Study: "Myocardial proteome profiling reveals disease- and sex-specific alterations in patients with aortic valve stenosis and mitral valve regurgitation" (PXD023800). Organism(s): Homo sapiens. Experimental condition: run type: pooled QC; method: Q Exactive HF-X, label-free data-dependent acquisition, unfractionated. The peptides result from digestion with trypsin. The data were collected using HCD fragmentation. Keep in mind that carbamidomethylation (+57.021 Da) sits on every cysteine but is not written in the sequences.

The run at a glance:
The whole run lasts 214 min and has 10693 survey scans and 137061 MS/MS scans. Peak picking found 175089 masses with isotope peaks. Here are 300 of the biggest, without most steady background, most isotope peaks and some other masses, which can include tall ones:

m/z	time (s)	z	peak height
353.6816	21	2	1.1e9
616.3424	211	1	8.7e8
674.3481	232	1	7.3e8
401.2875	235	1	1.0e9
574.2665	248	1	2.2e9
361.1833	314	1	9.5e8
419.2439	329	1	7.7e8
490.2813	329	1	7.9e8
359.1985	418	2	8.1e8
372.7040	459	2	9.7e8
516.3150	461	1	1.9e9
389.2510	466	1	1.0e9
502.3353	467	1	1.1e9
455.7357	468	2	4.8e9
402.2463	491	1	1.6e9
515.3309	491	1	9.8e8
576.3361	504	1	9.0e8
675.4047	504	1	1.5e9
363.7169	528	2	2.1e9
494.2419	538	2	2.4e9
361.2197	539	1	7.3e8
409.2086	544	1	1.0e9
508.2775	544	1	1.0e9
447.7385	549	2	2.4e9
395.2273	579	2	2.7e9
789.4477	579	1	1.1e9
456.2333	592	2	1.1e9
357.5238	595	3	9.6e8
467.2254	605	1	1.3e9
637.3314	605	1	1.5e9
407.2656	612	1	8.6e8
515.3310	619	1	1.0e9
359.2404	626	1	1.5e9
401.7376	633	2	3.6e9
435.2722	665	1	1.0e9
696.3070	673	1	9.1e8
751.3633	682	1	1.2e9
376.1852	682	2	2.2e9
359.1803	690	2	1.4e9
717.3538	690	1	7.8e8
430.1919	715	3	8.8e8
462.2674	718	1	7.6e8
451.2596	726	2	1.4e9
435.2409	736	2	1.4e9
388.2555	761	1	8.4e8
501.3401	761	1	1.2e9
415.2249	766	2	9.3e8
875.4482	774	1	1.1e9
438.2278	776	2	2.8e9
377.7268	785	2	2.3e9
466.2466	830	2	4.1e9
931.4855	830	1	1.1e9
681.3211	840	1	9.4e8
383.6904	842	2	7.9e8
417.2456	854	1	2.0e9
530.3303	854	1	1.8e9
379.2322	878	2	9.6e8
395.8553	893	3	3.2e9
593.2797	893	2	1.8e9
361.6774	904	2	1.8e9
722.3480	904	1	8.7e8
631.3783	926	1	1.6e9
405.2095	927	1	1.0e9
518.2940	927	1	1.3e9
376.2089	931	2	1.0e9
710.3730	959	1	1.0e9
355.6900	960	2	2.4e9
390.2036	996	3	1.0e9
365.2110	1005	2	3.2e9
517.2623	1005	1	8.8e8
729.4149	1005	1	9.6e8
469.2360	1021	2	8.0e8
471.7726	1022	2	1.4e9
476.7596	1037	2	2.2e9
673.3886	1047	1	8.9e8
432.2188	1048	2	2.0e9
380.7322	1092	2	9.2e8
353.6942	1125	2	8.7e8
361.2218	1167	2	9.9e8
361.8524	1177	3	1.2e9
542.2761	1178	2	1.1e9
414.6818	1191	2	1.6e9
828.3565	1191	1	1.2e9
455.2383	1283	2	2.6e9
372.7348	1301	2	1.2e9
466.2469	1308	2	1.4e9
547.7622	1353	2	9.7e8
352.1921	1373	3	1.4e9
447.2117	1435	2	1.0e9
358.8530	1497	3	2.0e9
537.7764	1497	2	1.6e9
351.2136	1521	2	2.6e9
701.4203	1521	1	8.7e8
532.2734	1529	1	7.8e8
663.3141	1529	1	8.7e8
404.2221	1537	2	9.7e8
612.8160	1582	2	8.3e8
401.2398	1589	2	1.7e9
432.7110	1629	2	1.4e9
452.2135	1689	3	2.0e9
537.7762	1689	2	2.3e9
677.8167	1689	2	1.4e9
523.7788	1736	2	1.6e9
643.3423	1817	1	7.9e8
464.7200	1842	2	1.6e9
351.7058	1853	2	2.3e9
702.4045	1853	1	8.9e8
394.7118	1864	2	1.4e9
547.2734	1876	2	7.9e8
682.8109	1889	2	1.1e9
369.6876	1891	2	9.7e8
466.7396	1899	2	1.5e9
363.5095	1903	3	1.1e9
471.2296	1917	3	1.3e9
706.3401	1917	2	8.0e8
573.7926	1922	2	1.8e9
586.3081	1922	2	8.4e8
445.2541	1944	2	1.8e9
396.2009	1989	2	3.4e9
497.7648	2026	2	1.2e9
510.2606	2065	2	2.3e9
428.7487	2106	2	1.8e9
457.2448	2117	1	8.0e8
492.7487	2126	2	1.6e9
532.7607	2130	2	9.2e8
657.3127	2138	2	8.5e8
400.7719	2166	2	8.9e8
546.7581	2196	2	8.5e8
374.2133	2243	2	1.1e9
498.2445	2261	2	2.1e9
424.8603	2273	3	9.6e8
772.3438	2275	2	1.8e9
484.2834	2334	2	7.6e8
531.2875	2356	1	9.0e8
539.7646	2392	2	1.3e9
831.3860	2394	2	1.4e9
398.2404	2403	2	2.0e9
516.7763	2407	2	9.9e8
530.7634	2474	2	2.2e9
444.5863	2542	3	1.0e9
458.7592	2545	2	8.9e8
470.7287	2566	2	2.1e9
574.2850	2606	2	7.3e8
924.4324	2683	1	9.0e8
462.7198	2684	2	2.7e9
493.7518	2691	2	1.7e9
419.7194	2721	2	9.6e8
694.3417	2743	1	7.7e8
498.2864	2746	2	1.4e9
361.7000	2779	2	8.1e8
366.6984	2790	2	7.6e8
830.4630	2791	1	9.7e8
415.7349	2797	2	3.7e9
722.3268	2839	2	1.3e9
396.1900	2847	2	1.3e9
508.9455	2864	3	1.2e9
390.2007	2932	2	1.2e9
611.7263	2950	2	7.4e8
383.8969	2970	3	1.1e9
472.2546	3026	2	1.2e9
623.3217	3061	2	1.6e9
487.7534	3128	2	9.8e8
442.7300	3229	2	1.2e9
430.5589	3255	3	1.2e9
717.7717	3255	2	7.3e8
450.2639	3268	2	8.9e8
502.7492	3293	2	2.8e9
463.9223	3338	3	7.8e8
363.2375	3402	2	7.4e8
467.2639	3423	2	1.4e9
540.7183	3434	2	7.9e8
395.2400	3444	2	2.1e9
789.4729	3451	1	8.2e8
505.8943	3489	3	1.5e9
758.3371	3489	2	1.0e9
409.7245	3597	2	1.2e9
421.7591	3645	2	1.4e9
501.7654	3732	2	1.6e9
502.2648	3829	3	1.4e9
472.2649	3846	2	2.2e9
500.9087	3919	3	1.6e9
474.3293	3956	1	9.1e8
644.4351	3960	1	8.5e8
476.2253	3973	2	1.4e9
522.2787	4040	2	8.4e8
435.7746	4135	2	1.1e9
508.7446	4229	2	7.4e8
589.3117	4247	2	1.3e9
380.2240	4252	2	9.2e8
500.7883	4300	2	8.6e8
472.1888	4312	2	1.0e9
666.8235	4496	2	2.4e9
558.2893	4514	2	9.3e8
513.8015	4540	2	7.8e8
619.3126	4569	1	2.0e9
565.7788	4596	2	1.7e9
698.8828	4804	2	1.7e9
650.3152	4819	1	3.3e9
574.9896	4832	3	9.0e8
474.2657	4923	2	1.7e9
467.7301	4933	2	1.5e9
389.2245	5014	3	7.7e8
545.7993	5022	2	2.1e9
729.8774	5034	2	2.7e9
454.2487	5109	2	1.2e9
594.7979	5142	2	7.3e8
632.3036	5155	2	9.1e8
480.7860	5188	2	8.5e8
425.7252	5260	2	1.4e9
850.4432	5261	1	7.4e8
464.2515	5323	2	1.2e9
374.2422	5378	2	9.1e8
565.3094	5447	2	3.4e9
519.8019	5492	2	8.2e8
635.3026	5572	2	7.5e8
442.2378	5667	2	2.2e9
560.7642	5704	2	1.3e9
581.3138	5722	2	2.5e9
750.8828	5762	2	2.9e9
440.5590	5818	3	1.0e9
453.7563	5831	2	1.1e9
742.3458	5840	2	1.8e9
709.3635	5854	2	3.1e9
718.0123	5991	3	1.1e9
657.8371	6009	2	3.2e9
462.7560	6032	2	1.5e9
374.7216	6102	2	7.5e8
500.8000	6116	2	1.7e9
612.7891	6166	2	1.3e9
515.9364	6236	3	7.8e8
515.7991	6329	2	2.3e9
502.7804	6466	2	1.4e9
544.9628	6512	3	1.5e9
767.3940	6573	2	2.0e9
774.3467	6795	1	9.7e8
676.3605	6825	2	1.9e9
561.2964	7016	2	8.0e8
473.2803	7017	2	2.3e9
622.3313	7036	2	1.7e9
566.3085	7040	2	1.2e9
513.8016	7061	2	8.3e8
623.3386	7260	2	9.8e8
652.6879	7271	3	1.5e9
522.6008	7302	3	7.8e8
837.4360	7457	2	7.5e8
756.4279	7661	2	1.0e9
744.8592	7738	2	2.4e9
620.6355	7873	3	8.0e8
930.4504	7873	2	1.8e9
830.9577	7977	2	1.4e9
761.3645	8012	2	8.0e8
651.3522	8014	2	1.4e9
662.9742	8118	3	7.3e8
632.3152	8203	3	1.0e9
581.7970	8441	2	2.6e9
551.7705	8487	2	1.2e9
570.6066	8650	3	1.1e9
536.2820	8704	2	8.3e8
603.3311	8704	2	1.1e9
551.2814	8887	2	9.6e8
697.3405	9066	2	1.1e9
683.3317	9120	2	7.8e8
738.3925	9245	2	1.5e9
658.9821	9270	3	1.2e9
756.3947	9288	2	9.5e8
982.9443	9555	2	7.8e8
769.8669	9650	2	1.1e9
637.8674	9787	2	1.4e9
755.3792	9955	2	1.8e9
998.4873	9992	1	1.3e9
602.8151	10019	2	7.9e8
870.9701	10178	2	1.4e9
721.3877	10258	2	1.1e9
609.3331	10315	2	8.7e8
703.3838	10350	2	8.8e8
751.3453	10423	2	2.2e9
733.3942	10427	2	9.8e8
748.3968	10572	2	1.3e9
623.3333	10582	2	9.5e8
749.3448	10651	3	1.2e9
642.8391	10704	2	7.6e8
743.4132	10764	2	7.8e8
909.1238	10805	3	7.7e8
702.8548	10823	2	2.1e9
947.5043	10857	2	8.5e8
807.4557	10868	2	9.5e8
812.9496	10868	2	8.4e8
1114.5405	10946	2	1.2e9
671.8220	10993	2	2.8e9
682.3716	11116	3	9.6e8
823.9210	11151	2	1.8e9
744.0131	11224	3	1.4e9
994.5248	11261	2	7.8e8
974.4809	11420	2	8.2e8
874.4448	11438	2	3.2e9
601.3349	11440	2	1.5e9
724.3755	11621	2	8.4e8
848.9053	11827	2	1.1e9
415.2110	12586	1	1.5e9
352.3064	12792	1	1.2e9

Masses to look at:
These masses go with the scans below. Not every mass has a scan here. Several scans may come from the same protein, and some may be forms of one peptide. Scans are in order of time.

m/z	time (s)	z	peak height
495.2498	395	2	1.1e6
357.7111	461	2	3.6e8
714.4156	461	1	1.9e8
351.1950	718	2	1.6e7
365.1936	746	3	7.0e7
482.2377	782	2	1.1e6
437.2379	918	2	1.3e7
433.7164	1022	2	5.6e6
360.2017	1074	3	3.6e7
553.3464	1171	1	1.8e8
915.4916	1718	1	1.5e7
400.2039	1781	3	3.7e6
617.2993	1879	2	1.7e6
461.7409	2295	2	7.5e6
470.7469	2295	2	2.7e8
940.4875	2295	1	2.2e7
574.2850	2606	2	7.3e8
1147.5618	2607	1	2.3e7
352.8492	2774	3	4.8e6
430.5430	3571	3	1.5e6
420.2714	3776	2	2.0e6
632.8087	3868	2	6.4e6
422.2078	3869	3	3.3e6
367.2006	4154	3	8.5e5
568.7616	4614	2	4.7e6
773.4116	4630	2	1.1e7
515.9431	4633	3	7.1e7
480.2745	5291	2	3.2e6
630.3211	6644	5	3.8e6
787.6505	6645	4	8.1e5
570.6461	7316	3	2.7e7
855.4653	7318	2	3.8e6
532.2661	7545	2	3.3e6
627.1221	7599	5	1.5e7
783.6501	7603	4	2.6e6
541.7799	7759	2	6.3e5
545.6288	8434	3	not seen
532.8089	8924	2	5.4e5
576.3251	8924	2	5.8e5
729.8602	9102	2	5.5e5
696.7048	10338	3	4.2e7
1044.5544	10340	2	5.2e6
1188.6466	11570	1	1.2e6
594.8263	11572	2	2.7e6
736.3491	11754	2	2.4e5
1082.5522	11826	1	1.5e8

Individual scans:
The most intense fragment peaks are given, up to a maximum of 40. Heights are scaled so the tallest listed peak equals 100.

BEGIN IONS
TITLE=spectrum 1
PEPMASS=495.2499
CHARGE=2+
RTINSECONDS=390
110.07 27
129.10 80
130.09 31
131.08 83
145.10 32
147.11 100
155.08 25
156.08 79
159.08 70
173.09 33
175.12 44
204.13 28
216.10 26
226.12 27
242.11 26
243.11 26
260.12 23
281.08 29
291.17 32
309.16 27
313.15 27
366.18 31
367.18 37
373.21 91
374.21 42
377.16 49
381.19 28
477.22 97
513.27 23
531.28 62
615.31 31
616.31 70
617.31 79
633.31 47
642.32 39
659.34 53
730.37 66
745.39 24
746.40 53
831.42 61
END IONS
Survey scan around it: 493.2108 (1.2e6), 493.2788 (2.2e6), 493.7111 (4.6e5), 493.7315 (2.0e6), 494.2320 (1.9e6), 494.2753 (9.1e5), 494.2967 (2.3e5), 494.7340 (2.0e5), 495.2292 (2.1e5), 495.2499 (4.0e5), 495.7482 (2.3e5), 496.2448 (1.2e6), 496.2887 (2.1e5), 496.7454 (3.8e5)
Suggested sequence: SATAQGTPEK
Match confidence: 0.99
From: Protein FAM210A (FAM210A, Q96ND0)
Assignments: 147.11 [y1+], 373.21 [y3+], 531.28 [y5+], 659.34 [y6+], 730.37 [y7+], 831.42 [y8+], 159.08 [b2+], 260.12 [b3+], 129.10 [y1-H2O+], 130.09 [y1-NH3+], 513.27 [y5-H2O+], 642.32 [y6-NH3+], 242.11 [b3-H2O+], 313.15 [b4-H2O+], 131.08 [a2+], 145.10 [internal AT-CO], 155.08 [internal AT-H2O], 173.09 [internal AT]

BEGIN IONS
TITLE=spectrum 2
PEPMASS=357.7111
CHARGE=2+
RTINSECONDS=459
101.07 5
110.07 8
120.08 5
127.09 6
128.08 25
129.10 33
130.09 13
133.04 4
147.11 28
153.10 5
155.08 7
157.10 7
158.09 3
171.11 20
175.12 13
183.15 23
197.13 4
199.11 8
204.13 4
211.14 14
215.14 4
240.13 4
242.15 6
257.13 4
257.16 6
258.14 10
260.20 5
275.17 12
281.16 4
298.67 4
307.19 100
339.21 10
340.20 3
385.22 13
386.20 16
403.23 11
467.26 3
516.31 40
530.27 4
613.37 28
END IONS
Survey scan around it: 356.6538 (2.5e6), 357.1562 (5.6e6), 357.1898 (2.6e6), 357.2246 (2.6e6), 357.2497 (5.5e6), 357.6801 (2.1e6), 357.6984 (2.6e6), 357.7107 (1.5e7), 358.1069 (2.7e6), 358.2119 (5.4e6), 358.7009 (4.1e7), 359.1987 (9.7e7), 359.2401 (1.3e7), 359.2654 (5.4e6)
Suggested sequence: TLPAGQK
Match confidence: 0.95
From: PH and SEC7 domain-containing protein 3 (PSD3, Q9NYI0) (or a close relative)
Assignments: 147.11 [y1+], 275.17 [y2+], 403.23 [y4+], 613.37 [y6+], 307.19 [y6++], 215.14 [b2+], 129.10 [y1-H2O+], 130.09 [y1-NH3+], 257.16 [y2-H2O+], 258.14 [y2-NH3+], 385.22 [y4-H2O+], 386.20 [y4-NH3+], 298.67 [y6-NH3++], 197.13 [b2-H2O+], 183.15 [internal LP-CO], 211.14 [internal LP], 257.13 [internal AGQ], 339.21 [internal LPAG], 101.07 [immonium Q]

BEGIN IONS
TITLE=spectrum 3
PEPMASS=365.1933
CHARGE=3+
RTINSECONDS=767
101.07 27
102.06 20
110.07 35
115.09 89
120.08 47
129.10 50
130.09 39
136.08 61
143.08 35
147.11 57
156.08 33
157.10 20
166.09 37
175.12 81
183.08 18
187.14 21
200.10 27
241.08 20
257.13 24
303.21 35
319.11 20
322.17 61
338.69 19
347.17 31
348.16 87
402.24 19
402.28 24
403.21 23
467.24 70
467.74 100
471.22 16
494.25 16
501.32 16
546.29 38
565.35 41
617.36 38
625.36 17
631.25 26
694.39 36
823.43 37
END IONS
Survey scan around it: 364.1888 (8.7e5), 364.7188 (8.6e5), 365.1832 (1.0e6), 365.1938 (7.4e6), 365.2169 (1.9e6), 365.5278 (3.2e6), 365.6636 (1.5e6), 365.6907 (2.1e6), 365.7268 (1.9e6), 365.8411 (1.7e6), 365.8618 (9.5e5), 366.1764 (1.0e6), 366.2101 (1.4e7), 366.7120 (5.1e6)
Suggested sequence: AAQEEYVKR
Match confidence: 0.99
From: Fructose-bisphosphate aldolase A (ALDOA, P04075)
Assignments: 175.12 [y1+], 303.21 [y2+], 402.28 [y3+], 565.35 [y4+], 694.39 [y5+], 823.43 [y6+], 143.08 [b2+], 338.69 [y5-H2O++], 403.21 [y6-H2O++], 467.24 [y7-H2O++], 467.74 [y7-NH3++], 115.09 [a2+], 200.10 [internal AQ], 101.07 [immonium Q], 102.06 [immonium E], 136.08 [immonium Y]

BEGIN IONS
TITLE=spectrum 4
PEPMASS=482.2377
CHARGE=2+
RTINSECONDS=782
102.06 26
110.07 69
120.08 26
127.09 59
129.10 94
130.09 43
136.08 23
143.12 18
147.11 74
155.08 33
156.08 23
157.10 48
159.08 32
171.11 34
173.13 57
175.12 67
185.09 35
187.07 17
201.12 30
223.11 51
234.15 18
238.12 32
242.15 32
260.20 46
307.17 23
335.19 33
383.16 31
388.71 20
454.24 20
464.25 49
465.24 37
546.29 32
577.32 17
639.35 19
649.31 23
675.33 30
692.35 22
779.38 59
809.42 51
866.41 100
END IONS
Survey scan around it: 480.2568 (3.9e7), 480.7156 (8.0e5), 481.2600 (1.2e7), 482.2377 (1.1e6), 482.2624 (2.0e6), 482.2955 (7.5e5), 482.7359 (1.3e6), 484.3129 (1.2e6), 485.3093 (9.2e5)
Suggested sequence: PSSDLETSK
Match confidence: 0.99
From: Protein FAM114A2 (FAM114A2, Q9NRY5)
Assignments: 147.11 [y1+], 234.15 [y2+], 335.19 [y3+], 577.32 [y5+], 692.35 [y6+], 779.38 [y7+], 866.41 [y8+], 185.09 [b2+], 129.10 [y1-H2O+], 130.09 [y1-NH3+], 157.10 [a2+], 102.06 [immonium E]

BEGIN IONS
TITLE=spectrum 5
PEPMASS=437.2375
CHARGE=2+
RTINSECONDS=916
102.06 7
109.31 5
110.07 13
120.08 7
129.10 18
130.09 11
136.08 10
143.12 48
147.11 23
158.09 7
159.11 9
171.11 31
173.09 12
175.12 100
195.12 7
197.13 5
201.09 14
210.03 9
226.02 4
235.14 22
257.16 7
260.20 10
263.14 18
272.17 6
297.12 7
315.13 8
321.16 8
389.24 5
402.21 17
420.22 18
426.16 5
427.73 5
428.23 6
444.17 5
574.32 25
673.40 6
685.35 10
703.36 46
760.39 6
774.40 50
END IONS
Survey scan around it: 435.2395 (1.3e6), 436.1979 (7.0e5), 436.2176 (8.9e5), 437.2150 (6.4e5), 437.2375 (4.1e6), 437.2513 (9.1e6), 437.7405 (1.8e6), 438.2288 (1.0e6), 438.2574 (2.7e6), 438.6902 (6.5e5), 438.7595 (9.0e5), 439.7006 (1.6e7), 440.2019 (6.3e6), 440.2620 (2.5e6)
Suggested sequence: VAEGQELK
Match confidence: 0.99
From: Delta(14)-sterol reductase TM7SF2 (TM7SF2, O76062)
Assignments: 147.11 [y1+], 260.20 [y2+], 389.24 [y3+], 574.32 [y5+], 703.36 [y6+], 774.40 [y7+], 171.11 [b2+], 129.10 [y1-H2O+], 130.09 [y1-NH3+], 685.35 [y6-H2O+], 143.12 [a2+], 173.09 [internal AE-CO], 201.09 [internal AE], 297.12 [internal EGQ-H2O], 315.13 [internal EGQ], 444.17 [internal EGQE], 102.06 [immonium E]

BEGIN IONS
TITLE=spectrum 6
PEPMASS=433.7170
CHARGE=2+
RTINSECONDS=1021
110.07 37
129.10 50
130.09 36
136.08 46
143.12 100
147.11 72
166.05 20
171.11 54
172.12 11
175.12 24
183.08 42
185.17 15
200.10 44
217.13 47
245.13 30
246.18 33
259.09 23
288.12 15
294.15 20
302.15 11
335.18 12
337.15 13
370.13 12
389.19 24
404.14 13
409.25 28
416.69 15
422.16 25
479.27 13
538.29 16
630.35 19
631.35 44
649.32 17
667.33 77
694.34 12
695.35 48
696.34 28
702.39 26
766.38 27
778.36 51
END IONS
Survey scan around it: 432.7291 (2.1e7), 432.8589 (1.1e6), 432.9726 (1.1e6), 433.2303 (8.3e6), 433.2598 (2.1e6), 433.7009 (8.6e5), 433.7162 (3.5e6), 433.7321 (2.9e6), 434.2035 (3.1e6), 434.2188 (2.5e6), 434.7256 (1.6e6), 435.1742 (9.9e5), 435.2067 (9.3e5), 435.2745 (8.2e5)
Suggested sequence: AQEEYVK
Match confidence: 0.99
From: Fructose-bisphosphate aldolase A (ALDOA, P04075)
Assignments: 147.11 [y1+], 246.18 [y2+], 409.25 [y3+], 538.29 [y4+], 667.33 [y5+], 200.10 [b2+], 129.10 [y1-H2O+], 130.09 [y1-NH3+], 649.32 [y5-H2O+], 778.36 [y6-NH3+], 389.19 [y6-H2O++], 183.08 [b2-NH3+], 404.14 [internal EEY-H2O], 422.16 [internal EEY], 136.08 [immonium Y]

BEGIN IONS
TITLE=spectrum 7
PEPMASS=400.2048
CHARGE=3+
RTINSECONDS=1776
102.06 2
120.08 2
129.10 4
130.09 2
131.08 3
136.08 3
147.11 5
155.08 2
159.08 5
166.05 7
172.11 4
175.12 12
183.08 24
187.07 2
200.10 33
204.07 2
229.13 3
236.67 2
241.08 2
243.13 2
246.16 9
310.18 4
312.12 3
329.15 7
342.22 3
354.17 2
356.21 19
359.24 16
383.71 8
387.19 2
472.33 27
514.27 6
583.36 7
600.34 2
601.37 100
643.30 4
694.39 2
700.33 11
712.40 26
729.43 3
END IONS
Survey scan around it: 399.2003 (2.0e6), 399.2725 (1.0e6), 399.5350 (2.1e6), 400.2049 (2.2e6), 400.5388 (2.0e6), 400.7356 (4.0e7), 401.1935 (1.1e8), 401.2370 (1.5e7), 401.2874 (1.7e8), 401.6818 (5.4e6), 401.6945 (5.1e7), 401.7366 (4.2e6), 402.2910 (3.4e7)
Suggested sequence: KEEPDPLQDK
Match confidence: 0.50
From: Protein FAM210A (FAM210A, Q96ND0), if the peptide is right
Assignments: 147.11 [y1+], 600.34 [y5+], 387.19 [b3+], 129.10 [y1-H2O+], 130.09 [y1-NH3+], 102.06 [immonium E]

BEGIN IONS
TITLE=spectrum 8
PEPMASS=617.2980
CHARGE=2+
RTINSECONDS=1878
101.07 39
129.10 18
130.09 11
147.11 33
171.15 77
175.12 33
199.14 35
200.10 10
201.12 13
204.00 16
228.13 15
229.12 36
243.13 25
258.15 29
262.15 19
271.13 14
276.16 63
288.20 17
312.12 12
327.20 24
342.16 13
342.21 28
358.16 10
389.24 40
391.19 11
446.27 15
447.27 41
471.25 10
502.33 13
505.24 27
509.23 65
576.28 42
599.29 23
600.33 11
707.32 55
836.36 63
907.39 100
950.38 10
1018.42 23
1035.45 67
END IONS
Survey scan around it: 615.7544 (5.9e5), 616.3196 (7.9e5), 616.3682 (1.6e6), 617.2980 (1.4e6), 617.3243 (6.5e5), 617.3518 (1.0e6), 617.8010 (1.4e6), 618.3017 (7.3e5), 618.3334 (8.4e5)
Suggested sequence: VVQAEMANESR
Match confidence: 0.99
From: Fibronectin type III and SPRY domain-containing protein 2 (FSD2, A1L4K1)
Assignments: 175.12 [y1+], 262.15 [y2+], 391.19 [y3+], 505.24 [y4+], 576.28 [y5+], 707.32 [y6+], 836.36 [y7+], 907.39 [y8+], 1035.45 [y9+], 199.14 [b2+], 327.20 [b3+], 509.23 [y9-H2O++], 171.15 [a2+], 200.10 [internal QA], 228.13 [internal VQ], 101.07 [immonium Q]

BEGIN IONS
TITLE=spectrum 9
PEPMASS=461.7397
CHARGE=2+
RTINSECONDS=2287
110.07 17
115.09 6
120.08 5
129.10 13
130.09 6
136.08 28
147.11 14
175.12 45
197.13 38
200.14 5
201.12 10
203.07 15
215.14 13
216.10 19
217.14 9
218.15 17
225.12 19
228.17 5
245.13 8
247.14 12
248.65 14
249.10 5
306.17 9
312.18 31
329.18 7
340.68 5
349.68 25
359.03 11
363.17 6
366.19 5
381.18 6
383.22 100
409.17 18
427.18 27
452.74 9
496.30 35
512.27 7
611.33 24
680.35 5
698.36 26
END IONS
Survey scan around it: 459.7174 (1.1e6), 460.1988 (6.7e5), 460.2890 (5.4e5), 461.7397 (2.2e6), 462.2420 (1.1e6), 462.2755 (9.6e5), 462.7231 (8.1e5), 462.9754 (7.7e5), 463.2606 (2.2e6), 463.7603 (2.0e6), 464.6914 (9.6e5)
Suggested sequence: none found

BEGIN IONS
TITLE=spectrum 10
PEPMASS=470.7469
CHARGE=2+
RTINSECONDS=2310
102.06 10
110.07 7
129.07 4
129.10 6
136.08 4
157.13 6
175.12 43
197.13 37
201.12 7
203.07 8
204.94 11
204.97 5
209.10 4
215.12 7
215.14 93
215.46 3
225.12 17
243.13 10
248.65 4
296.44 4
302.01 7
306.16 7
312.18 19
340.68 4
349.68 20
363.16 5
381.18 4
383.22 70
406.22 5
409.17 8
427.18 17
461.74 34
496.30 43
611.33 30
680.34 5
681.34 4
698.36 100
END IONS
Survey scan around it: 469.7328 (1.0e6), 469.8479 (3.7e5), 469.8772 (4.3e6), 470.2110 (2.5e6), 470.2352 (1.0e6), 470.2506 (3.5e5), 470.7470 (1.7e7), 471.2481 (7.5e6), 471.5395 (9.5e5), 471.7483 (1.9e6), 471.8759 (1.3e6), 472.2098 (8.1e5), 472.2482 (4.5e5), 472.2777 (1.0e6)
Suggested sequence: ELSDIAHR
Match confidence: 0.99
From: Fructose-bisphosphate aldolase A (ALDOA, P04075)
Assignments: 175.12 [y1+], 383.22 [y3+], 496.30 [y4+], 248.65 [y4++], 611.33 [y5+], 306.16 [y5++], 698.36 [y6+], 349.68 [y6++], 406.22 [y7++], 243.13 [b2+], 680.34 [y6-H2O+], 681.34 [y6-NH3+], 340.68 [y6-H2O++], 225.12 [b2-H2O+], 427.18 [b4-H2O+], 102.06 [a1+], 215.14 [a2+], 461.74 [precursor-H2O++], 201.12 [internal LS], 203.07 [internal SD], 209.10 [internal AH], 110.07 [immonium H]

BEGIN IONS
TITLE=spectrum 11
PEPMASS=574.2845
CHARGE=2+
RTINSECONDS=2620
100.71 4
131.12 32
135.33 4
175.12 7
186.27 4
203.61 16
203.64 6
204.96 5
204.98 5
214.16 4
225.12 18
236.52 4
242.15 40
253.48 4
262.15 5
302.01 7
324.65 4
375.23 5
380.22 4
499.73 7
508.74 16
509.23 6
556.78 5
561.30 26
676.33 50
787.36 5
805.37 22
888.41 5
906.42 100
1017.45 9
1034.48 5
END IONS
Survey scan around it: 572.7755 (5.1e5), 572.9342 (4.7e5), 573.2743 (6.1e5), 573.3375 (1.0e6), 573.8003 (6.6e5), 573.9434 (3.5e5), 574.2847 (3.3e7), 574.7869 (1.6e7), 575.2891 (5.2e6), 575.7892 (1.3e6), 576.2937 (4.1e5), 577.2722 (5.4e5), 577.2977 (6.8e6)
Suggested sequence: LQTES[Formyl]GELSR
Match confidence: 0.90
From: Myosin-7B (MYH7B, A7E2Y1)
Assignments: 175.12 [y1+], 262.15 [y2+], 375.23 [y3+], 561.30 [y5+], 676.33 [y6+], 805.37 [y7+], 906.42 [y8+], 1034.48 [y9+], 242.15 [b2+], 787.36 [y7-H2O+], 888.41 [y8-H2O+], 1017.45 [y9-NH3+], 508.74 [y9-H2O++], 509.23 [y9-NH3++], 225.12 [b2-NH3+], 214.16 [a2+]

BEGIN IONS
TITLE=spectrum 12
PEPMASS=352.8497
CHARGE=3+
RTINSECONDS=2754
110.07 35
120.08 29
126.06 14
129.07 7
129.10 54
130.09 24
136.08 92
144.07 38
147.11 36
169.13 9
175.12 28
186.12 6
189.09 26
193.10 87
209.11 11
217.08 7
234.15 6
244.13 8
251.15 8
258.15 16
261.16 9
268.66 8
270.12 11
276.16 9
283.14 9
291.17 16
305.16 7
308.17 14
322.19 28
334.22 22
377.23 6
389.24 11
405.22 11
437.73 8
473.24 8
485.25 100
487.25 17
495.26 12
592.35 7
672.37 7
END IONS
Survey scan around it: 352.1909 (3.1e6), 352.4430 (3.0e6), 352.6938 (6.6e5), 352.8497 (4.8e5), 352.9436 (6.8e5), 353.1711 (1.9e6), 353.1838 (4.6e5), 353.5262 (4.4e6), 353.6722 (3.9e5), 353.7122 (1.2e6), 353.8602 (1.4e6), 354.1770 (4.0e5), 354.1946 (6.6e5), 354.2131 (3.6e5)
Suggested sequence: QPDTPTELR
Match confidence: 0.60
From: Maleylacetoacetate isomerase (GSTZ1, O43708), if the peptide is right
Assignments: 175.12 [y1+], 308.17 [y5++]

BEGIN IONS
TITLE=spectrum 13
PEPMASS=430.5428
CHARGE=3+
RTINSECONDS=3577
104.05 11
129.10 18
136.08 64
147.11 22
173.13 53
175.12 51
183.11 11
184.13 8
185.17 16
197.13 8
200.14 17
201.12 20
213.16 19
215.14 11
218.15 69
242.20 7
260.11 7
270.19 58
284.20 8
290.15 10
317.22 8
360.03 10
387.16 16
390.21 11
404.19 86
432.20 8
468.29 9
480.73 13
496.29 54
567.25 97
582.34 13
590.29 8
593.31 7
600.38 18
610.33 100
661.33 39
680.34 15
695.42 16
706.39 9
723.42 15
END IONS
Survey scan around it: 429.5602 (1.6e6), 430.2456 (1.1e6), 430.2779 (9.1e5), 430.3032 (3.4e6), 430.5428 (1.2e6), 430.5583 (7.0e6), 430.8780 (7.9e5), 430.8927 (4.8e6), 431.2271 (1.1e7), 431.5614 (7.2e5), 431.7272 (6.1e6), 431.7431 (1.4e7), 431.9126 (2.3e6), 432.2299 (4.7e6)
Suggested sequence: ELSPSDTHFTR
Match confidence: 0.90
From: Fibronectin type III and SPRY domain-containing protein 2 (FSD2, A1L4K1)
Assignments: 175.12 [y1+], 661.33 [y5+], 432.20 [y7++], 480.73 [y8++], 215.14 [a2+]
Probable second peptide in the scan: RLPENLYNDR (3+, m/z 430.56): 270.19 [b2+], 290.15 [y2+], 404.19 [y3+], 496.29 [b4+], 567.25 [y4+], 610.33 [b5+], 680.34 [y5+], 723.42 [b6+]

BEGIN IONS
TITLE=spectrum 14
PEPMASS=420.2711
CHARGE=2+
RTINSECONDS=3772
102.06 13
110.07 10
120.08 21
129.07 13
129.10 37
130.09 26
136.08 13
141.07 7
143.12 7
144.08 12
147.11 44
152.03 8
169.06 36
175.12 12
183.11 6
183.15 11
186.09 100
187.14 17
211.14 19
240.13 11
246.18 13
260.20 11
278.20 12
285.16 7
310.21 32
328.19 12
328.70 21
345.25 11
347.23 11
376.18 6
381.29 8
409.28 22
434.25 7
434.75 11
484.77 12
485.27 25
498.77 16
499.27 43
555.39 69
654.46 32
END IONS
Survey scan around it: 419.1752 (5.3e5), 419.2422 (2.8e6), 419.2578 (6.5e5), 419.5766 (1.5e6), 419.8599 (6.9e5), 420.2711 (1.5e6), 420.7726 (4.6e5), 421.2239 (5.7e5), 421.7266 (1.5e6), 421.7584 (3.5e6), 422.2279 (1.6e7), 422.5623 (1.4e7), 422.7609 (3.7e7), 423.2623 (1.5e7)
Suggested sequence: GQVPLVVK
Match confidence: 0.99
From: Cullin-associated NEDD8-dissociated protein 2 (CAND2, O75155)
Assignments: 147.11 [y1+], 246.18 [y2+], 345.25 [y3+], 555.39 [y5+], 278.20 [y5++], 654.46 [y6+], 186.09 [b2+], 285.16 [b3+], 129.10 [y1-H2O+], 130.09 [y1-NH3+], 169.06 [b2-NH3+], 183.15 [internal PL-CO], 211.14 [internal PL], 310.21 [internal VPL], 409.28 [internal VPLV]

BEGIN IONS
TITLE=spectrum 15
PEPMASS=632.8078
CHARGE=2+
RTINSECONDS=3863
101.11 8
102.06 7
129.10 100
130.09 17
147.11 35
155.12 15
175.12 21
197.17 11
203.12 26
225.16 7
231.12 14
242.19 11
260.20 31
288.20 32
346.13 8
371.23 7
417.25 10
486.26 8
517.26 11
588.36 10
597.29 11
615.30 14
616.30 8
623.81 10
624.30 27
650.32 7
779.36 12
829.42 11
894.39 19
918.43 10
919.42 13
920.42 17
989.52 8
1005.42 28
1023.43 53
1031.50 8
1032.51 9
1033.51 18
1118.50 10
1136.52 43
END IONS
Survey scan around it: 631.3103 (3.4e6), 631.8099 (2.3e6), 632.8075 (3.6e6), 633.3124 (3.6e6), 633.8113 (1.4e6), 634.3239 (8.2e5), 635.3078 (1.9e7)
Suggested sequence: KLEDECTELK
Match confidence: 0.99
From: Myosin-7B (MYH7B, A7E2Y1)
Assignments: 147.11 [y1+], 260.20 [y2+], 650.32 [y5+], 779.36 [y6+], 894.39 [y7+], 1023.43 [y8+], 1136.52 [y9+], 242.19 [b2+], 371.23 [b3+], 486.26 [b4+], 615.30 [b5+], 1005.42 [b8+], 1118.50 [b9+], 129.10 [y1-H2O+], 130.09 [y1-NH3+], 225.16 [b2-NH3+], 597.29 [b5-H2O+], 101.11 [a1+], 624.30 [precursor-NH3++], 102.06 [immonium E]

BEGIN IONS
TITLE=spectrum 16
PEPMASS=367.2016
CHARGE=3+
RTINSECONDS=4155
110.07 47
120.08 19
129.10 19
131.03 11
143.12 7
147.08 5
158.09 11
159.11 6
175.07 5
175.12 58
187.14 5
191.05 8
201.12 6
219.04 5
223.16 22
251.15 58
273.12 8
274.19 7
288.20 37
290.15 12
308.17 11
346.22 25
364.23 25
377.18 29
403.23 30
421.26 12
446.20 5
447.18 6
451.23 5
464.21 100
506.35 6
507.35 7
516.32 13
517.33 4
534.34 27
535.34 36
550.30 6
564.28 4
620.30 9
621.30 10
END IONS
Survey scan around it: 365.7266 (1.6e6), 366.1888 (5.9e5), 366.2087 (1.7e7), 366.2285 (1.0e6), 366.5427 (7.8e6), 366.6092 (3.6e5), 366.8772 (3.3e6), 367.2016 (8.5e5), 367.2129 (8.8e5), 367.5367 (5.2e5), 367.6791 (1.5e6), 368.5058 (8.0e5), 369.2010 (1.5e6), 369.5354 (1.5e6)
Suggested sequence: AIHEVFEVR
Match confidence: 0.98
From: Ras-related GTP-binding protein D (RRAGD, Q9NQL2)
Assignments: 175.12 [y1+], 274.19 [y2+], 403.23 [y3+], 451.23 [b4+], 550.30 [b5+], 158.09 [y1-NH3+], 110.07 [immonium H], 120.08 [immonium F]
Probable second peptide in the scan: HLLIGVSSDR (3+, m/z 366.21): 251.15 [b2+], 290.15 [y2+], 364.23 [b3+], 377.18 [y3+], 464.21 [y4+], 534.34 [b5+], 620.30 [y6+]

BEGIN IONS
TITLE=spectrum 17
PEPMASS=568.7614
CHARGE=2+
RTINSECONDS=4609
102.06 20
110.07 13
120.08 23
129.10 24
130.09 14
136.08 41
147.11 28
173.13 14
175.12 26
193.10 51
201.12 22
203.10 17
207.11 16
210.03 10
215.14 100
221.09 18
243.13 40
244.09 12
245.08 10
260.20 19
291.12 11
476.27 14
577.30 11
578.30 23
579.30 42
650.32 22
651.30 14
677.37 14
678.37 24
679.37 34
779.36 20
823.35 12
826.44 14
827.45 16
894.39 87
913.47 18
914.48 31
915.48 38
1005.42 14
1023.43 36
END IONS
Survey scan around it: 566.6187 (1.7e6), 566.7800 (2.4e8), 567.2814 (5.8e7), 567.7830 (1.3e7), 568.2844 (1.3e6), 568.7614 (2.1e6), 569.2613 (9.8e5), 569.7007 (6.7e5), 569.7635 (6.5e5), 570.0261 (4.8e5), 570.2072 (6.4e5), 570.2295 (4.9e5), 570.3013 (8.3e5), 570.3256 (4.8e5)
Compared with scan 15, the neutral mass is about 128.09 Da lighter. Recurring here: that scan's y1+, y2+, y5+, y6+, y7+ and y8+. Moved by the same mass: scan 15's b3+ to 243.13 (b2+ here).
Suggested sequence: LEDECTELK
Match confidence: 0.99
From: Myosin-7B (MYH7B, A7E2Y1)
Assignments: 147.11 [y1+], 260.20 [y2+], 650.32 [y5+], 779.36 [y6+], 894.39 [y7+], 1023.43 [y8+], 243.13 [b2+], 129.10 [y1-H2O+], 130.09 [y1-NH3+], 1005.42 [y8-H2O+], 215.14 [a2+], 102.06 [immonium E]

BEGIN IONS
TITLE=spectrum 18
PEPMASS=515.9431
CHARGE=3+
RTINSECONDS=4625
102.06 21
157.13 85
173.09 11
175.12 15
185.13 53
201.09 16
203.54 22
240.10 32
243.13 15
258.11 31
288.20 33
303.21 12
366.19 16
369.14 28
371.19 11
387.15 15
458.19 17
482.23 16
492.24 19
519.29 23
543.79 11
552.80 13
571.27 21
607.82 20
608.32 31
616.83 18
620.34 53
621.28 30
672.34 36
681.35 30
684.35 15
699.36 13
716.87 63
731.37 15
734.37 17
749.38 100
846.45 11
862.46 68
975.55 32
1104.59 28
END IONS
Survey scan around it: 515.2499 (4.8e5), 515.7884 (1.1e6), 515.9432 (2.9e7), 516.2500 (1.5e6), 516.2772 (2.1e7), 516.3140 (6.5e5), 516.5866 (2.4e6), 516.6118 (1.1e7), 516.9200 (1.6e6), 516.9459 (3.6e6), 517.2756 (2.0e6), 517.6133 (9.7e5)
Suggested sequence: KLAEQELIETSER
Match confidence: 0.85
From: Myosin-7 (MYH7, P12883) (or a close relative)
Assignments: 175.12 [y1+], 492.24 [y4+], 621.28 [y5+], 734.37 [y6+], 699.36 [b6+], 681.35 [b6-H2O+], 102.06 [immonium E]

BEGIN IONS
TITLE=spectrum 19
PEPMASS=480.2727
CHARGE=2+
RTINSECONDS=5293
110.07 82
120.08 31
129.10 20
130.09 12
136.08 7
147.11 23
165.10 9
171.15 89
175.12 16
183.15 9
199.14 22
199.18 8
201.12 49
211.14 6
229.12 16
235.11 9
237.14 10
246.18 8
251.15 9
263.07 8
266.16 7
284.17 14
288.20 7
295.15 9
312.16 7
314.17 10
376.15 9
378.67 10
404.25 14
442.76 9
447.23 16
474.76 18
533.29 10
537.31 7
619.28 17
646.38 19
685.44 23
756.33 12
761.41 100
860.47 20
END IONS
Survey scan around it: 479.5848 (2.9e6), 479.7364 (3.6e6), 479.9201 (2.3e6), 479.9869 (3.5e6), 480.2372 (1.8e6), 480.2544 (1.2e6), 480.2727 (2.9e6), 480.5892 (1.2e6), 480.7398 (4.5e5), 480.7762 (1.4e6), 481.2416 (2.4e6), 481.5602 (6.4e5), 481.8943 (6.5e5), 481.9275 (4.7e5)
Suggested sequence: VVDLEGSLK
Match confidence: 0.99
From: Leucine-rich repeat-containing protein 47 (LRRC47, Q8N1G4)
Assignments: 147.11 [y1+], 404.25 [y4+], 533.29 [y5+], 646.38 [y6+], 761.41 [y7+], 860.47 [y8+], 199.14 [b2+], 314.17 [b3+], 129.10 [y1-H2O+], 130.09 [y1-NH3+], 171.15 [a2+], 201.12 [internal SL], 229.12 [internal DL]

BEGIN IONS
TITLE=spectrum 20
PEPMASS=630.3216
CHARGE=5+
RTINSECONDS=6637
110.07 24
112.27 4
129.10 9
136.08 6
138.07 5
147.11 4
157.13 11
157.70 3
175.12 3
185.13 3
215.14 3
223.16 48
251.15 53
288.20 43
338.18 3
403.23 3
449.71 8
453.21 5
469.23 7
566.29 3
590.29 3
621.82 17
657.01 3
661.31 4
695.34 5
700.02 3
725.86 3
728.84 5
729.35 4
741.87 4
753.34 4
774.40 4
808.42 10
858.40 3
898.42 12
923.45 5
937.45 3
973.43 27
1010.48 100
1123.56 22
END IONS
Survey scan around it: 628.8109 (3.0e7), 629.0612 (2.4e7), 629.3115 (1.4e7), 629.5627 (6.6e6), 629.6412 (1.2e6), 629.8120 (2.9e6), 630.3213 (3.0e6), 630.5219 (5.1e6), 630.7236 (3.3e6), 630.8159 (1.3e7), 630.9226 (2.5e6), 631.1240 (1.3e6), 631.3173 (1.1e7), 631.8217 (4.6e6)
Suggested sequence: ALSDHHIYLEGTLLKPNM[Oxidation]VTPGHACTQK
Match confidence: 0.90
From: Fructose-bisphosphate aldolase A (ALDOA, P04075)
Assignments: 147.11 [y1+], 898.42 [y8+], 449.71 [y8++], 728.84 [y13++], 657.01 [y18+++], 700.02 [y19+++], 185.13 [b2+], 661.31 [b6+], 774.40 [b7+], 937.45 [b8+], 469.23 [b8++], 590.29 [b10++], 725.86 [b13++], 129.10 [y1-H2O+], 157.13 [a2+], 110.07 [immonium H], 136.08 [immonium Y]
Probable second peptide in the scan: HISDLYEDLR (2+, m/z 630.81): 175.12 [y1+], 251.15 [b2+], 288.20 [y2+], 338.18 [b3+], 403.23 [y3+], 566.29 [b5+], 695.34 [y5+], 808.42 [y6+], 858.40 [b7+], 923.45 [y7+], 973.43 [b8+], 1010.48 [y8+], 1123.56 [y9+]

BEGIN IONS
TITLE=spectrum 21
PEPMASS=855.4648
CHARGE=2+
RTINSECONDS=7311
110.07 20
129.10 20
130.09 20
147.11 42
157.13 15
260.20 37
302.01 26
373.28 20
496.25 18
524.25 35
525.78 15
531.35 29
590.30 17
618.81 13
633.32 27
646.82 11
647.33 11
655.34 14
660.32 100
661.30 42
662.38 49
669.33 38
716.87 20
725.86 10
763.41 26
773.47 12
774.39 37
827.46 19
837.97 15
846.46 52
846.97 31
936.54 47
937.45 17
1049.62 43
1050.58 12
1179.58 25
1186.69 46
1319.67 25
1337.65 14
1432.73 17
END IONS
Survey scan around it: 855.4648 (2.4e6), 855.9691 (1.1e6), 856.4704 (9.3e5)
Compared with scan 20, the neutral mass is about 1437.66 Da lighter. The peaks in common include that scan's b6+, b7+, b8+, b10++, b13++ and y1+.
Suggested sequence: ALSDHHIYLEGTLLK
Match confidence: 0.99
From: Fructose-bisphosphate aldolase A (ALDOA, P04075)
Assignments: 147.11 [y1+], 260.20 [y2+], 373.28 [y3+], 531.35 [y5+], 773.47 [y7+], 936.54 [y8+], 1049.62 [y9+], 1186.69 [y10+], 662.38 [y11++], 763.41 [y13++], 524.25 [b5+], 661.30 [b6+], 774.39 [b7+], 937.45 [b8+], 525.78 [b9++], 1179.58 [b10+], 590.30 [b10++], 618.81 [b11++], 1337.65 [b12+], 669.33 [b12++], 725.86 [b13++], 129.10 [y1-H2O+], 130.09 [y1-NH3+], 660.32 [b12-H2O++], 1432.73 [b13-H2O+], 716.87 [b13-H2O++], 157.13 [a2+], 496.25 [a5+], 846.46 [precursor-H2O++], 110.07 [immonium H]

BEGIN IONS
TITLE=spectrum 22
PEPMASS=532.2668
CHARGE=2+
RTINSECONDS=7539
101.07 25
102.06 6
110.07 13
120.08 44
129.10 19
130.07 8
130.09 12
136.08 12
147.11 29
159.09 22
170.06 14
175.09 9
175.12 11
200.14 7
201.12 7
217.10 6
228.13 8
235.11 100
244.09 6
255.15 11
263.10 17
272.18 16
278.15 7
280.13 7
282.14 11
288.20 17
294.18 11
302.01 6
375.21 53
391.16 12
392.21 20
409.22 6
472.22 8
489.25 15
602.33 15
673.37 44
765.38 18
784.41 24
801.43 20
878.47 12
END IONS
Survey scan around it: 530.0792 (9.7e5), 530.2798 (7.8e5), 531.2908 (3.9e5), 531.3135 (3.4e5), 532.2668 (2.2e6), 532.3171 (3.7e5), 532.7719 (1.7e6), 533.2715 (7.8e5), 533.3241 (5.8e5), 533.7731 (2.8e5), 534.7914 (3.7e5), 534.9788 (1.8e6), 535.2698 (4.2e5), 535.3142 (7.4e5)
Suggested sequence: DFQALNPMK
Match confidence: 0.99
From: Maleylacetoacetate isomerase (GSTZ1, O43708)
Assignments: 147.11 [y1+], 278.15 [y2+], 375.21 [y3+], 489.25 [y4+], 602.33 [y5+], 673.37 [y6+], 801.43 [y7+], 263.10 [b2+], 391.16 [b3+], 129.10 [y1-H2O+], 130.09 [y1-NH3+], 784.41 [y7-NH3+], 235.11 [a2+], 200.14 [internal LN-CO], 228.13 [internal LN], 101.07 [immonium Q], 120.08 [immonium F]

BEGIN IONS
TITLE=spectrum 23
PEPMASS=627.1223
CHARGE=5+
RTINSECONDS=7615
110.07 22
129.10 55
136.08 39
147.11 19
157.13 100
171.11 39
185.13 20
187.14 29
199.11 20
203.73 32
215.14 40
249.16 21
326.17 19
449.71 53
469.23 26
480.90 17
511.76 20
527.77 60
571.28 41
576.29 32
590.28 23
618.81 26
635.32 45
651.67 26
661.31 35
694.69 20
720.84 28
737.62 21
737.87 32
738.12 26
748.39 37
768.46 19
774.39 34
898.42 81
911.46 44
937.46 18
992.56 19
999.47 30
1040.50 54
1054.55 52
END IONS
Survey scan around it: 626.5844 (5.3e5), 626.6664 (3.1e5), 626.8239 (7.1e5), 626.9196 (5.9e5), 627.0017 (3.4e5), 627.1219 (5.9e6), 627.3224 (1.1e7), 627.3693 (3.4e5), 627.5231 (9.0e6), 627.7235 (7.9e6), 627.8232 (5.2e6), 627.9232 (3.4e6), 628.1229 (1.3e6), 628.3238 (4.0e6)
Against scan 20, the neutral mass is about 16.00 Da lighter. Recurring here: that scan's b2+, b6+, b7+, b8+, b8++, y1+, y8+ and y8++. Moved by the same mass, divided by the ion's charge: scan 20's y13++ to 720.84, y18+++ to 651.67, y19+++ to 694.69.
Suggested sequence: ALSDHHIYLEGTLLKPNMVTPGHACTQK
Match confidence: 0.90
From: Fructose-bisphosphate aldolase A (ALDOA, P04075)
Assignments: 147.11 [y1+], 898.42 [y8+], 449.71 [y8++], 999.47 [y9+], 720.84 [y13++], 480.90 [y13+++], 651.67 [y18+++], 694.69 [y19+++], 185.13 [b2+], 661.31 [b6+], 774.39 [b7+], 937.46 [b8+], 469.23 [b8++], 618.81 [b11++], 129.10 [y1-H2O+], 157.13 [a2+], 171.11 [internal TP-CO], 187.14 [internal TL-CO], 199.11 [internal TP], 215.14 [internal TL], 110.07 [immonium H], 136.08 [immonium Y]

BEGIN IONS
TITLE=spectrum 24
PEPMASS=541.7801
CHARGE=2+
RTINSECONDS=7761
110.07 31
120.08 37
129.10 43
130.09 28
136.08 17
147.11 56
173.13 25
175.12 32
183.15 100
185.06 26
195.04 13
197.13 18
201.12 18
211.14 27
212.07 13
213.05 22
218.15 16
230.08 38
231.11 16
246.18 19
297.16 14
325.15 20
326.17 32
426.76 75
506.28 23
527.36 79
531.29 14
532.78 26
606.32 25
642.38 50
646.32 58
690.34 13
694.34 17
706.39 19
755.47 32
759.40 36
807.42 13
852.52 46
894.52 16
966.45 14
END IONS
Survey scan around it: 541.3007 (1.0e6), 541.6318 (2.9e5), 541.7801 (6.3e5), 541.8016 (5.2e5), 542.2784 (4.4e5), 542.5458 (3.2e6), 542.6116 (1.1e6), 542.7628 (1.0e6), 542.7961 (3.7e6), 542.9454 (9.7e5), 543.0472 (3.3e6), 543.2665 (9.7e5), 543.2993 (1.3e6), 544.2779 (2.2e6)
Suggested sequence: QFLEVW[Trp->Kynurenin]EK
Match confidence: 0.35
From: Acylamino-acid-releasing enzyme (APEH, P13798), if the peptide is right
Assignments: 147.11 [y1+], 694.34 [y5+], 807.42 [y6+], 129.10 [y1-H2O+], 130.09 [y1-NH3+], 532.78 [precursor-H2O++], 120.08 [immonium F]

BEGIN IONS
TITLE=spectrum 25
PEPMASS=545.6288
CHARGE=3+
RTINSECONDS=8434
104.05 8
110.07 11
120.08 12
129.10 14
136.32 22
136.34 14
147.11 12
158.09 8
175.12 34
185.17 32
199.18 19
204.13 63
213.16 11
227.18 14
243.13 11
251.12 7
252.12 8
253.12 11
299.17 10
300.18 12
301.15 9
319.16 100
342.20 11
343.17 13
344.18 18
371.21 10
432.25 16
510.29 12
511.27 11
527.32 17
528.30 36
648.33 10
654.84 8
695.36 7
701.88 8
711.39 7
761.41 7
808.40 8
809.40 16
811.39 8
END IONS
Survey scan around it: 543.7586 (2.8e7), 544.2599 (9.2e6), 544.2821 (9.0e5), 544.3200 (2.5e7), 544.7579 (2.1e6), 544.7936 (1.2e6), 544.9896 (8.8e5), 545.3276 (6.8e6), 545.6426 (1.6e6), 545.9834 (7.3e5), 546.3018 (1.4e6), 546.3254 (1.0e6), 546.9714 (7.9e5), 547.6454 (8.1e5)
Suggested sequence: no peptide assigned

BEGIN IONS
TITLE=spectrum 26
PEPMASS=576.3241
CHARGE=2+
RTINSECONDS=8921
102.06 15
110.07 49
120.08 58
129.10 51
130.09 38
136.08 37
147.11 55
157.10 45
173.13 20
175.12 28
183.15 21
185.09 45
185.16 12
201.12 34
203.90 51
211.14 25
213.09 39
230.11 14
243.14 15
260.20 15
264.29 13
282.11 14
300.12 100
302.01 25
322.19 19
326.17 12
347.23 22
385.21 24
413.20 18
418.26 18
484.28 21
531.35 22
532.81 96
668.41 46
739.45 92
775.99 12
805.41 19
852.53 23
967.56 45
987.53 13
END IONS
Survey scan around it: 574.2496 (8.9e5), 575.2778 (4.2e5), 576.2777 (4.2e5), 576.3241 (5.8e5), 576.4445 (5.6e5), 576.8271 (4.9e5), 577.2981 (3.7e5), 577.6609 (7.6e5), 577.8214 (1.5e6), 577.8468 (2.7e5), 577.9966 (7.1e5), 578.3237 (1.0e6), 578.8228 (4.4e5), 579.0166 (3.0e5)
Suggested sequence: SPDIAHLASLK
Match confidence: 0.99
From: Leucine-rich repeat-containing protein 47 (LRRC47, Q8N1G4)
Assignments: 147.11 [y1+], 260.20 [y2+], 347.23 [y3+], 418.26 [y4+], 531.35 [y5+], 668.41 [y6+], 739.45 [y7+], 852.53 [y8+], 967.56 [y9+], 484.28 [y9++], 532.81 [y10++], 185.09 [b2+], 300.12 [b3+], 413.20 [b4+], 129.10 [y1-H2O+], 130.09 [y1-NH3+], 282.11 [b3-H2O+], 987.53 [b10-H2O+], 157.10 [a2+], 385.21 [a4+], 173.13 [internal SL-CO], 201.12 [internal SL], 213.09 [internal PD], 322.19 [internal IAH], 110.07 [immonium H]

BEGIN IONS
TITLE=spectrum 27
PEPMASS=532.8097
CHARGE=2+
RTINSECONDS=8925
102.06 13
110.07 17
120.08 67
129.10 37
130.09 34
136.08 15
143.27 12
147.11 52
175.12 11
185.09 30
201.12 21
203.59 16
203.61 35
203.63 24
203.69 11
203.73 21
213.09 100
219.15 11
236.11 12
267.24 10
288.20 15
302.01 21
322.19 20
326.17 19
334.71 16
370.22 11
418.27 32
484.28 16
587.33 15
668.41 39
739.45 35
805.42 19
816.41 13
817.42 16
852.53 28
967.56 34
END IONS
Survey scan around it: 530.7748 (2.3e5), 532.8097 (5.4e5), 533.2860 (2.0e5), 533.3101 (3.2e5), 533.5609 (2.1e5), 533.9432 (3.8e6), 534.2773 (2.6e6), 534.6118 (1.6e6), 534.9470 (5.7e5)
Relative to scan 26, the neutral mass is about 87.03 Da lighter. The two peak together, so the shorter may have broken off the longer in the ion source. The peaks in common include scan 26's y1+, y4+, y6+, y7+, y8+, y9+ and y9++. Moved by the same mass: scan 26's b3+ to 213.09 (b2+ here), b4+ to 326.17 (b3+ here).
Suggested sequence: PDIAHLASLK
Match confidence: 0.99
From: Leucine-rich repeat-containing protein 47 (LRRC47, Q8N1G4)
Assignments: 147.11 [y1+], 418.27 [y4+], 668.41 [y6+], 334.71 [y6++], 739.45 [y7+], 370.22 [y7++], 852.53 [y8+], 967.56 [y9+], 484.28 [y9++], 213.09 [b2+], 326.17 [b3+], 805.42 [b8+], 129.10 [y1-H2O+], 130.09 [y1-NH3+], 185.09 [a2+], 201.12 [internal SL], 322.19 [internal IAH], 110.07 [immonium H]

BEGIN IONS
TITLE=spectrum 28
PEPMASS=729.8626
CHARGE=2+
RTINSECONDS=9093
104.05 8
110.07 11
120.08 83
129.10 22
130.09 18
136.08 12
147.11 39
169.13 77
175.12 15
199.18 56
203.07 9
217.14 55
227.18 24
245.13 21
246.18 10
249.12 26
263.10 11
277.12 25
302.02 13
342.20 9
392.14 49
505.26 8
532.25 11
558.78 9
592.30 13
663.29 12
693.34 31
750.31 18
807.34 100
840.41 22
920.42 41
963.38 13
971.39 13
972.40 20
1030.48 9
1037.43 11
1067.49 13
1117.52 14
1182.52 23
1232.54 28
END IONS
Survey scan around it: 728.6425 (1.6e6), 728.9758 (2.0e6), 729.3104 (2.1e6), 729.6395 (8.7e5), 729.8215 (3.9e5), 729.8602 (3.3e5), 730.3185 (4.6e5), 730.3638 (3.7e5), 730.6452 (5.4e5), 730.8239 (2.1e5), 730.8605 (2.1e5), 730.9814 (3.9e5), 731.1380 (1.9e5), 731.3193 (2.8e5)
Suggested sequence: LLDSW[Trp->Kynurenin]FTSTQEK
Match confidence: 0.90
From: Protein jagunal homolog 1 (JAGN1, Q8N5M9)
Assignments: 147.11 [y1+], 505.26 [y4+], 592.30 [y5+], 693.34 [y6+], 840.41 [y7+], 1030.48 [y8+], 1117.52 [y9+], 1232.54 [y10+], 227.18 [b2+], 342.20 [b3+], 129.10 [y1-H2O+], 130.09 [y1-NH3+], 199.18 [a2+], 120.08 [immonium F]

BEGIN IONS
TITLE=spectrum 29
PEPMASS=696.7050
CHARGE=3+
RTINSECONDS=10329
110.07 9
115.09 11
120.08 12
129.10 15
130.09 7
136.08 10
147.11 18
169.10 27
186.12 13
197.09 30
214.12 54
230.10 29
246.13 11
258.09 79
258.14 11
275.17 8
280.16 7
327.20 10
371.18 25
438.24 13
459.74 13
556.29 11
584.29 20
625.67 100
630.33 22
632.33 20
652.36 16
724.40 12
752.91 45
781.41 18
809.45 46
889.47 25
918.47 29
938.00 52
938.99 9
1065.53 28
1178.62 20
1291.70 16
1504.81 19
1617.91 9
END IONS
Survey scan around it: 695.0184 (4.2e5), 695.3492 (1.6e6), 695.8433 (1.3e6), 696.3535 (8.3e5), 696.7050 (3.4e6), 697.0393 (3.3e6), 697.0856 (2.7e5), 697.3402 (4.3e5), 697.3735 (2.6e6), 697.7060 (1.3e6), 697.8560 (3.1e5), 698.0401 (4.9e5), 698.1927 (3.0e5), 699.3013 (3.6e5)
Suggested sequence: VNPCIGGVILFHETLYQK
Match confidence: 0.99
From: Fructose-bisphosphate aldolase A (ALDOA, P04075)
Assignments: 147.11 [y1+], 275.17 [y2+], 438.24 [y3+], 781.41 [y6+], 918.47 [y7+], 459.74 [y7++], 1065.53 [y8+], 1178.62 [y9+], 1291.70 [y10+], 724.40 [y12++], 1504.81 [y13+], 752.91 [y13++], 1617.91 [y14+], 809.45 [y14++], 889.47 [y15++], 938.00 [y16++], 625.67 [y16+++], 214.12 [b2+], 584.29 [b5+], 129.10 [y1-H2O+], 130.09 [y1-NH3+], 197.09 [b2-NH3+], 186.12 [a2+], 556.29 [a5+], 230.10 [internal PC-CO], 258.09 [internal PC], 327.20 [internal IGGV], 371.18 [internal PCI], 110.07 [immonium H], 120.08 [immonium F], 136.08 [immonium Y]

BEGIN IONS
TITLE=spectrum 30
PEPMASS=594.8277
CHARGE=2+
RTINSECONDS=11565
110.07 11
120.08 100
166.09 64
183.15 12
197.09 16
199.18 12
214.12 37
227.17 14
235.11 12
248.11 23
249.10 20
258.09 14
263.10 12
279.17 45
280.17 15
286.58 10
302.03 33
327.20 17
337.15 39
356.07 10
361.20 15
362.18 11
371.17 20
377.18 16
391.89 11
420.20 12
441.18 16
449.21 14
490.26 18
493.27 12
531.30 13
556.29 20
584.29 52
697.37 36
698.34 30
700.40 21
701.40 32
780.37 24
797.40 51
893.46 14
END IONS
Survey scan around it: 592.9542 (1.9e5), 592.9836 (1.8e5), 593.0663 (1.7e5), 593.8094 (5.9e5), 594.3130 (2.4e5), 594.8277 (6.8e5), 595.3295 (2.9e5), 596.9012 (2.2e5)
Relative to scan 29, the neutral mass is about 899.45 Da lighter. The peaks in common include that scan's b2+ and b5+. Shifted by that mass: scan 29's y8+ to 166.09 (y1+ here), y9+ to 279.17 (y2+ here).
Suggested sequence: VNPCIGGVILF
Match confidence: 0.99
From: Fructose-bisphosphate aldolase A (ALDOA, P04075)
Assignments: 166.09 [y1+], 279.17 [y2+], 214.12 [b2+], 584.29 [b5+], 698.34 [b7+], 797.40 [b8+], 197.09 [b2-NH3+], 780.37 [b8-NH3+], 893.46 [b9-NH3+], 556.29 [a5+], 199.18 [internal IL-CO], 227.17 [internal IL], 258.09 [internal PC], 327.20 [internal IGGV], 371.17 [internal PCI], 120.08 [immonium F]

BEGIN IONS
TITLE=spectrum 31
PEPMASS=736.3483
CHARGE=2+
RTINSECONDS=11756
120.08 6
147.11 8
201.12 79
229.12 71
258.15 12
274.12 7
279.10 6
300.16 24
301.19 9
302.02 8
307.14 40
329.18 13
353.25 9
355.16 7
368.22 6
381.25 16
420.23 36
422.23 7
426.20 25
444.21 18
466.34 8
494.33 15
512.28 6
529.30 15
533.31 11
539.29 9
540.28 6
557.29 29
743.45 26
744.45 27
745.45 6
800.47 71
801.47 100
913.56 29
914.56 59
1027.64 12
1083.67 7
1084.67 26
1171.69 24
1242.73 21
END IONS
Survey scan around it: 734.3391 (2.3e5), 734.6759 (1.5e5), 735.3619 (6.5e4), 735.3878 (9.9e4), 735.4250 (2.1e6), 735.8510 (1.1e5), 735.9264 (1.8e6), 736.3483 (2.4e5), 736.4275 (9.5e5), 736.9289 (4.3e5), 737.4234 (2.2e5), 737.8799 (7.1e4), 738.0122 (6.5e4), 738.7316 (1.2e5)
Suggested sequence: TVALGSNVEFM[Oxidation]CK
Match confidence: 0.90
From: Fibroblast growth factor receptor 1 (FGFR1, P11362)
Assignments: 147.11 [y1+], 307.14 [y2+], 201.12 [b2+], 529.30 [b6+], 120.08 [immonium F]

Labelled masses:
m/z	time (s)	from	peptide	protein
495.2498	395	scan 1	SATAQGTPEK	FAM210A
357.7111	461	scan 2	TLPAGQK	PSD3 (or a close relative)
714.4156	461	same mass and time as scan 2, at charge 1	TLPAGQK	PSD3 (or a close relative)
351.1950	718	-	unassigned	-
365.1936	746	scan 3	AAQEEYVKR	ALDOA
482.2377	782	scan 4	PSSDLETSK	FAM114A2
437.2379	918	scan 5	VAEGQELK	TM7SF2
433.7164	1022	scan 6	AQEEYVK	ALDOA
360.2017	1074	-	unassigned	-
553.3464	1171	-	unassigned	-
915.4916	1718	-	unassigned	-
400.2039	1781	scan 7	KEEPDPLQDK (uncertain)	FAM210A, if the peptide is right
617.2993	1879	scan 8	VVQAEMANESR	FSD2
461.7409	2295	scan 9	unassigned	-
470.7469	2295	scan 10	ELSDIAHR	ALDOA
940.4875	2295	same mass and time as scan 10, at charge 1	ELSDIAHR	ALDOA
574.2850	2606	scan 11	LQTES[Formyl]GELSR	MYH7B
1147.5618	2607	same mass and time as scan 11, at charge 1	LQTES[Formyl]GELSR	MYH7B
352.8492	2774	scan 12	QPDTPTELR (uncertain)	GSTZ1, if the peptide is right
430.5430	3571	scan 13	ELSPSDTHFTR	FSD2
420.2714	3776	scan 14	GQVPLVVK	CAND2
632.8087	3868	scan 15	KLEDECTELK	MYH7B
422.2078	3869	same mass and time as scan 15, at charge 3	KLEDECTELK	MYH7B
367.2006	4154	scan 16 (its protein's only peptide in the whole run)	AIHEVFEVR	RRAGD (rests on one peptide)
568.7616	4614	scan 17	LEDECTELK	MYH7B
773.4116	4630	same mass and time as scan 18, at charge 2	KLAEQELIETSER	MYH7 (or a close relative)
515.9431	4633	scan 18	KLAEQELIETSER	MYH7 (or a close relative)
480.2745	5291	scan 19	VVDLEGSLK	LRRC47
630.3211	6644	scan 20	ALSDHHIYLEGTLLKPNM[Oxidation]VTPGHACTQK	ALDOA
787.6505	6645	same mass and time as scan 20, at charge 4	ALSDHHIYLEGTLLKPNM[Oxidation]VTPGHACTQK	ALDOA
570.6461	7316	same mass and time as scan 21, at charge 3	ALSDHHIYLEGTLLK	ALDOA
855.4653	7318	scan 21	ALSDHHIYLEGTLLK	ALDOA
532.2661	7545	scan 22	DFQALNPMK	GSTZ1
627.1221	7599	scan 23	ALSDHHIYLEGTLLKPNMVTPGHACTQK	ALDOA
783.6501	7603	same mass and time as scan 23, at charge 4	ALSDHHIYLEGTLLKPNMVTPGHACTQK	ALDOA
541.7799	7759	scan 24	QFLEVW[Trp->Kynurenin]EK (only a guess)	APEH, if the peptide is right
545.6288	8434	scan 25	unassigned	-
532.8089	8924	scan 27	PDIAHLASLK	LRRC47
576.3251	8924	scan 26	SPDIAHLASLK	LRRC47
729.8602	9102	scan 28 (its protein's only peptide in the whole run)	LLDSW[Trp->Kynurenin]FTSTQEK	JAGN1 (rests on one peptide)
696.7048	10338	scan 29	VNPCIGGVILFHETLYQK	ALDOA
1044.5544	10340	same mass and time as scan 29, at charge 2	VNPCIGGVILFHETLYQK	ALDOA
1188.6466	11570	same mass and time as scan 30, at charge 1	VNPCIGGVILF	ALDOA
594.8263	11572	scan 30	VNPCIGGVILF	ALDOA
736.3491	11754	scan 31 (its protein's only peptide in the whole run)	TVALGSNVEFM[Oxidation]CK	FGFR1 (rests on one peptide)
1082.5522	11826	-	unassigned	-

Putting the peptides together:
- Scans 3, 6, 10, 20, 21, 23, 29 and 30: 7 peptides of Fructose-bisphosphate aldolase A (ALDOA, P04075). These scans cover residues 15-22, 70-87, 216-243 and 323-331 of its 364 residues.
- Scans 8 and 13: 2 peptides of Fibronectin type III and SPRY domain-containing protein 2 (FSD2, A1L4K1). These scans cover residues 46-56 and 597-607 of its 749 residues.
- Scans 11, 15 and 17: 3 peptides of Myosin-7B (MYH7B, A7E2Y1). These scans cover residues 991-1000 and 1329-1338 of its 1983 residues.
- Scans 19, 26 and 27: 3 peptides of Leucine-rich repeat-containing protein 47 (LRRC47, Q8N1G4). These scans cover residues 195-205 and 555-563 of its 583 residues.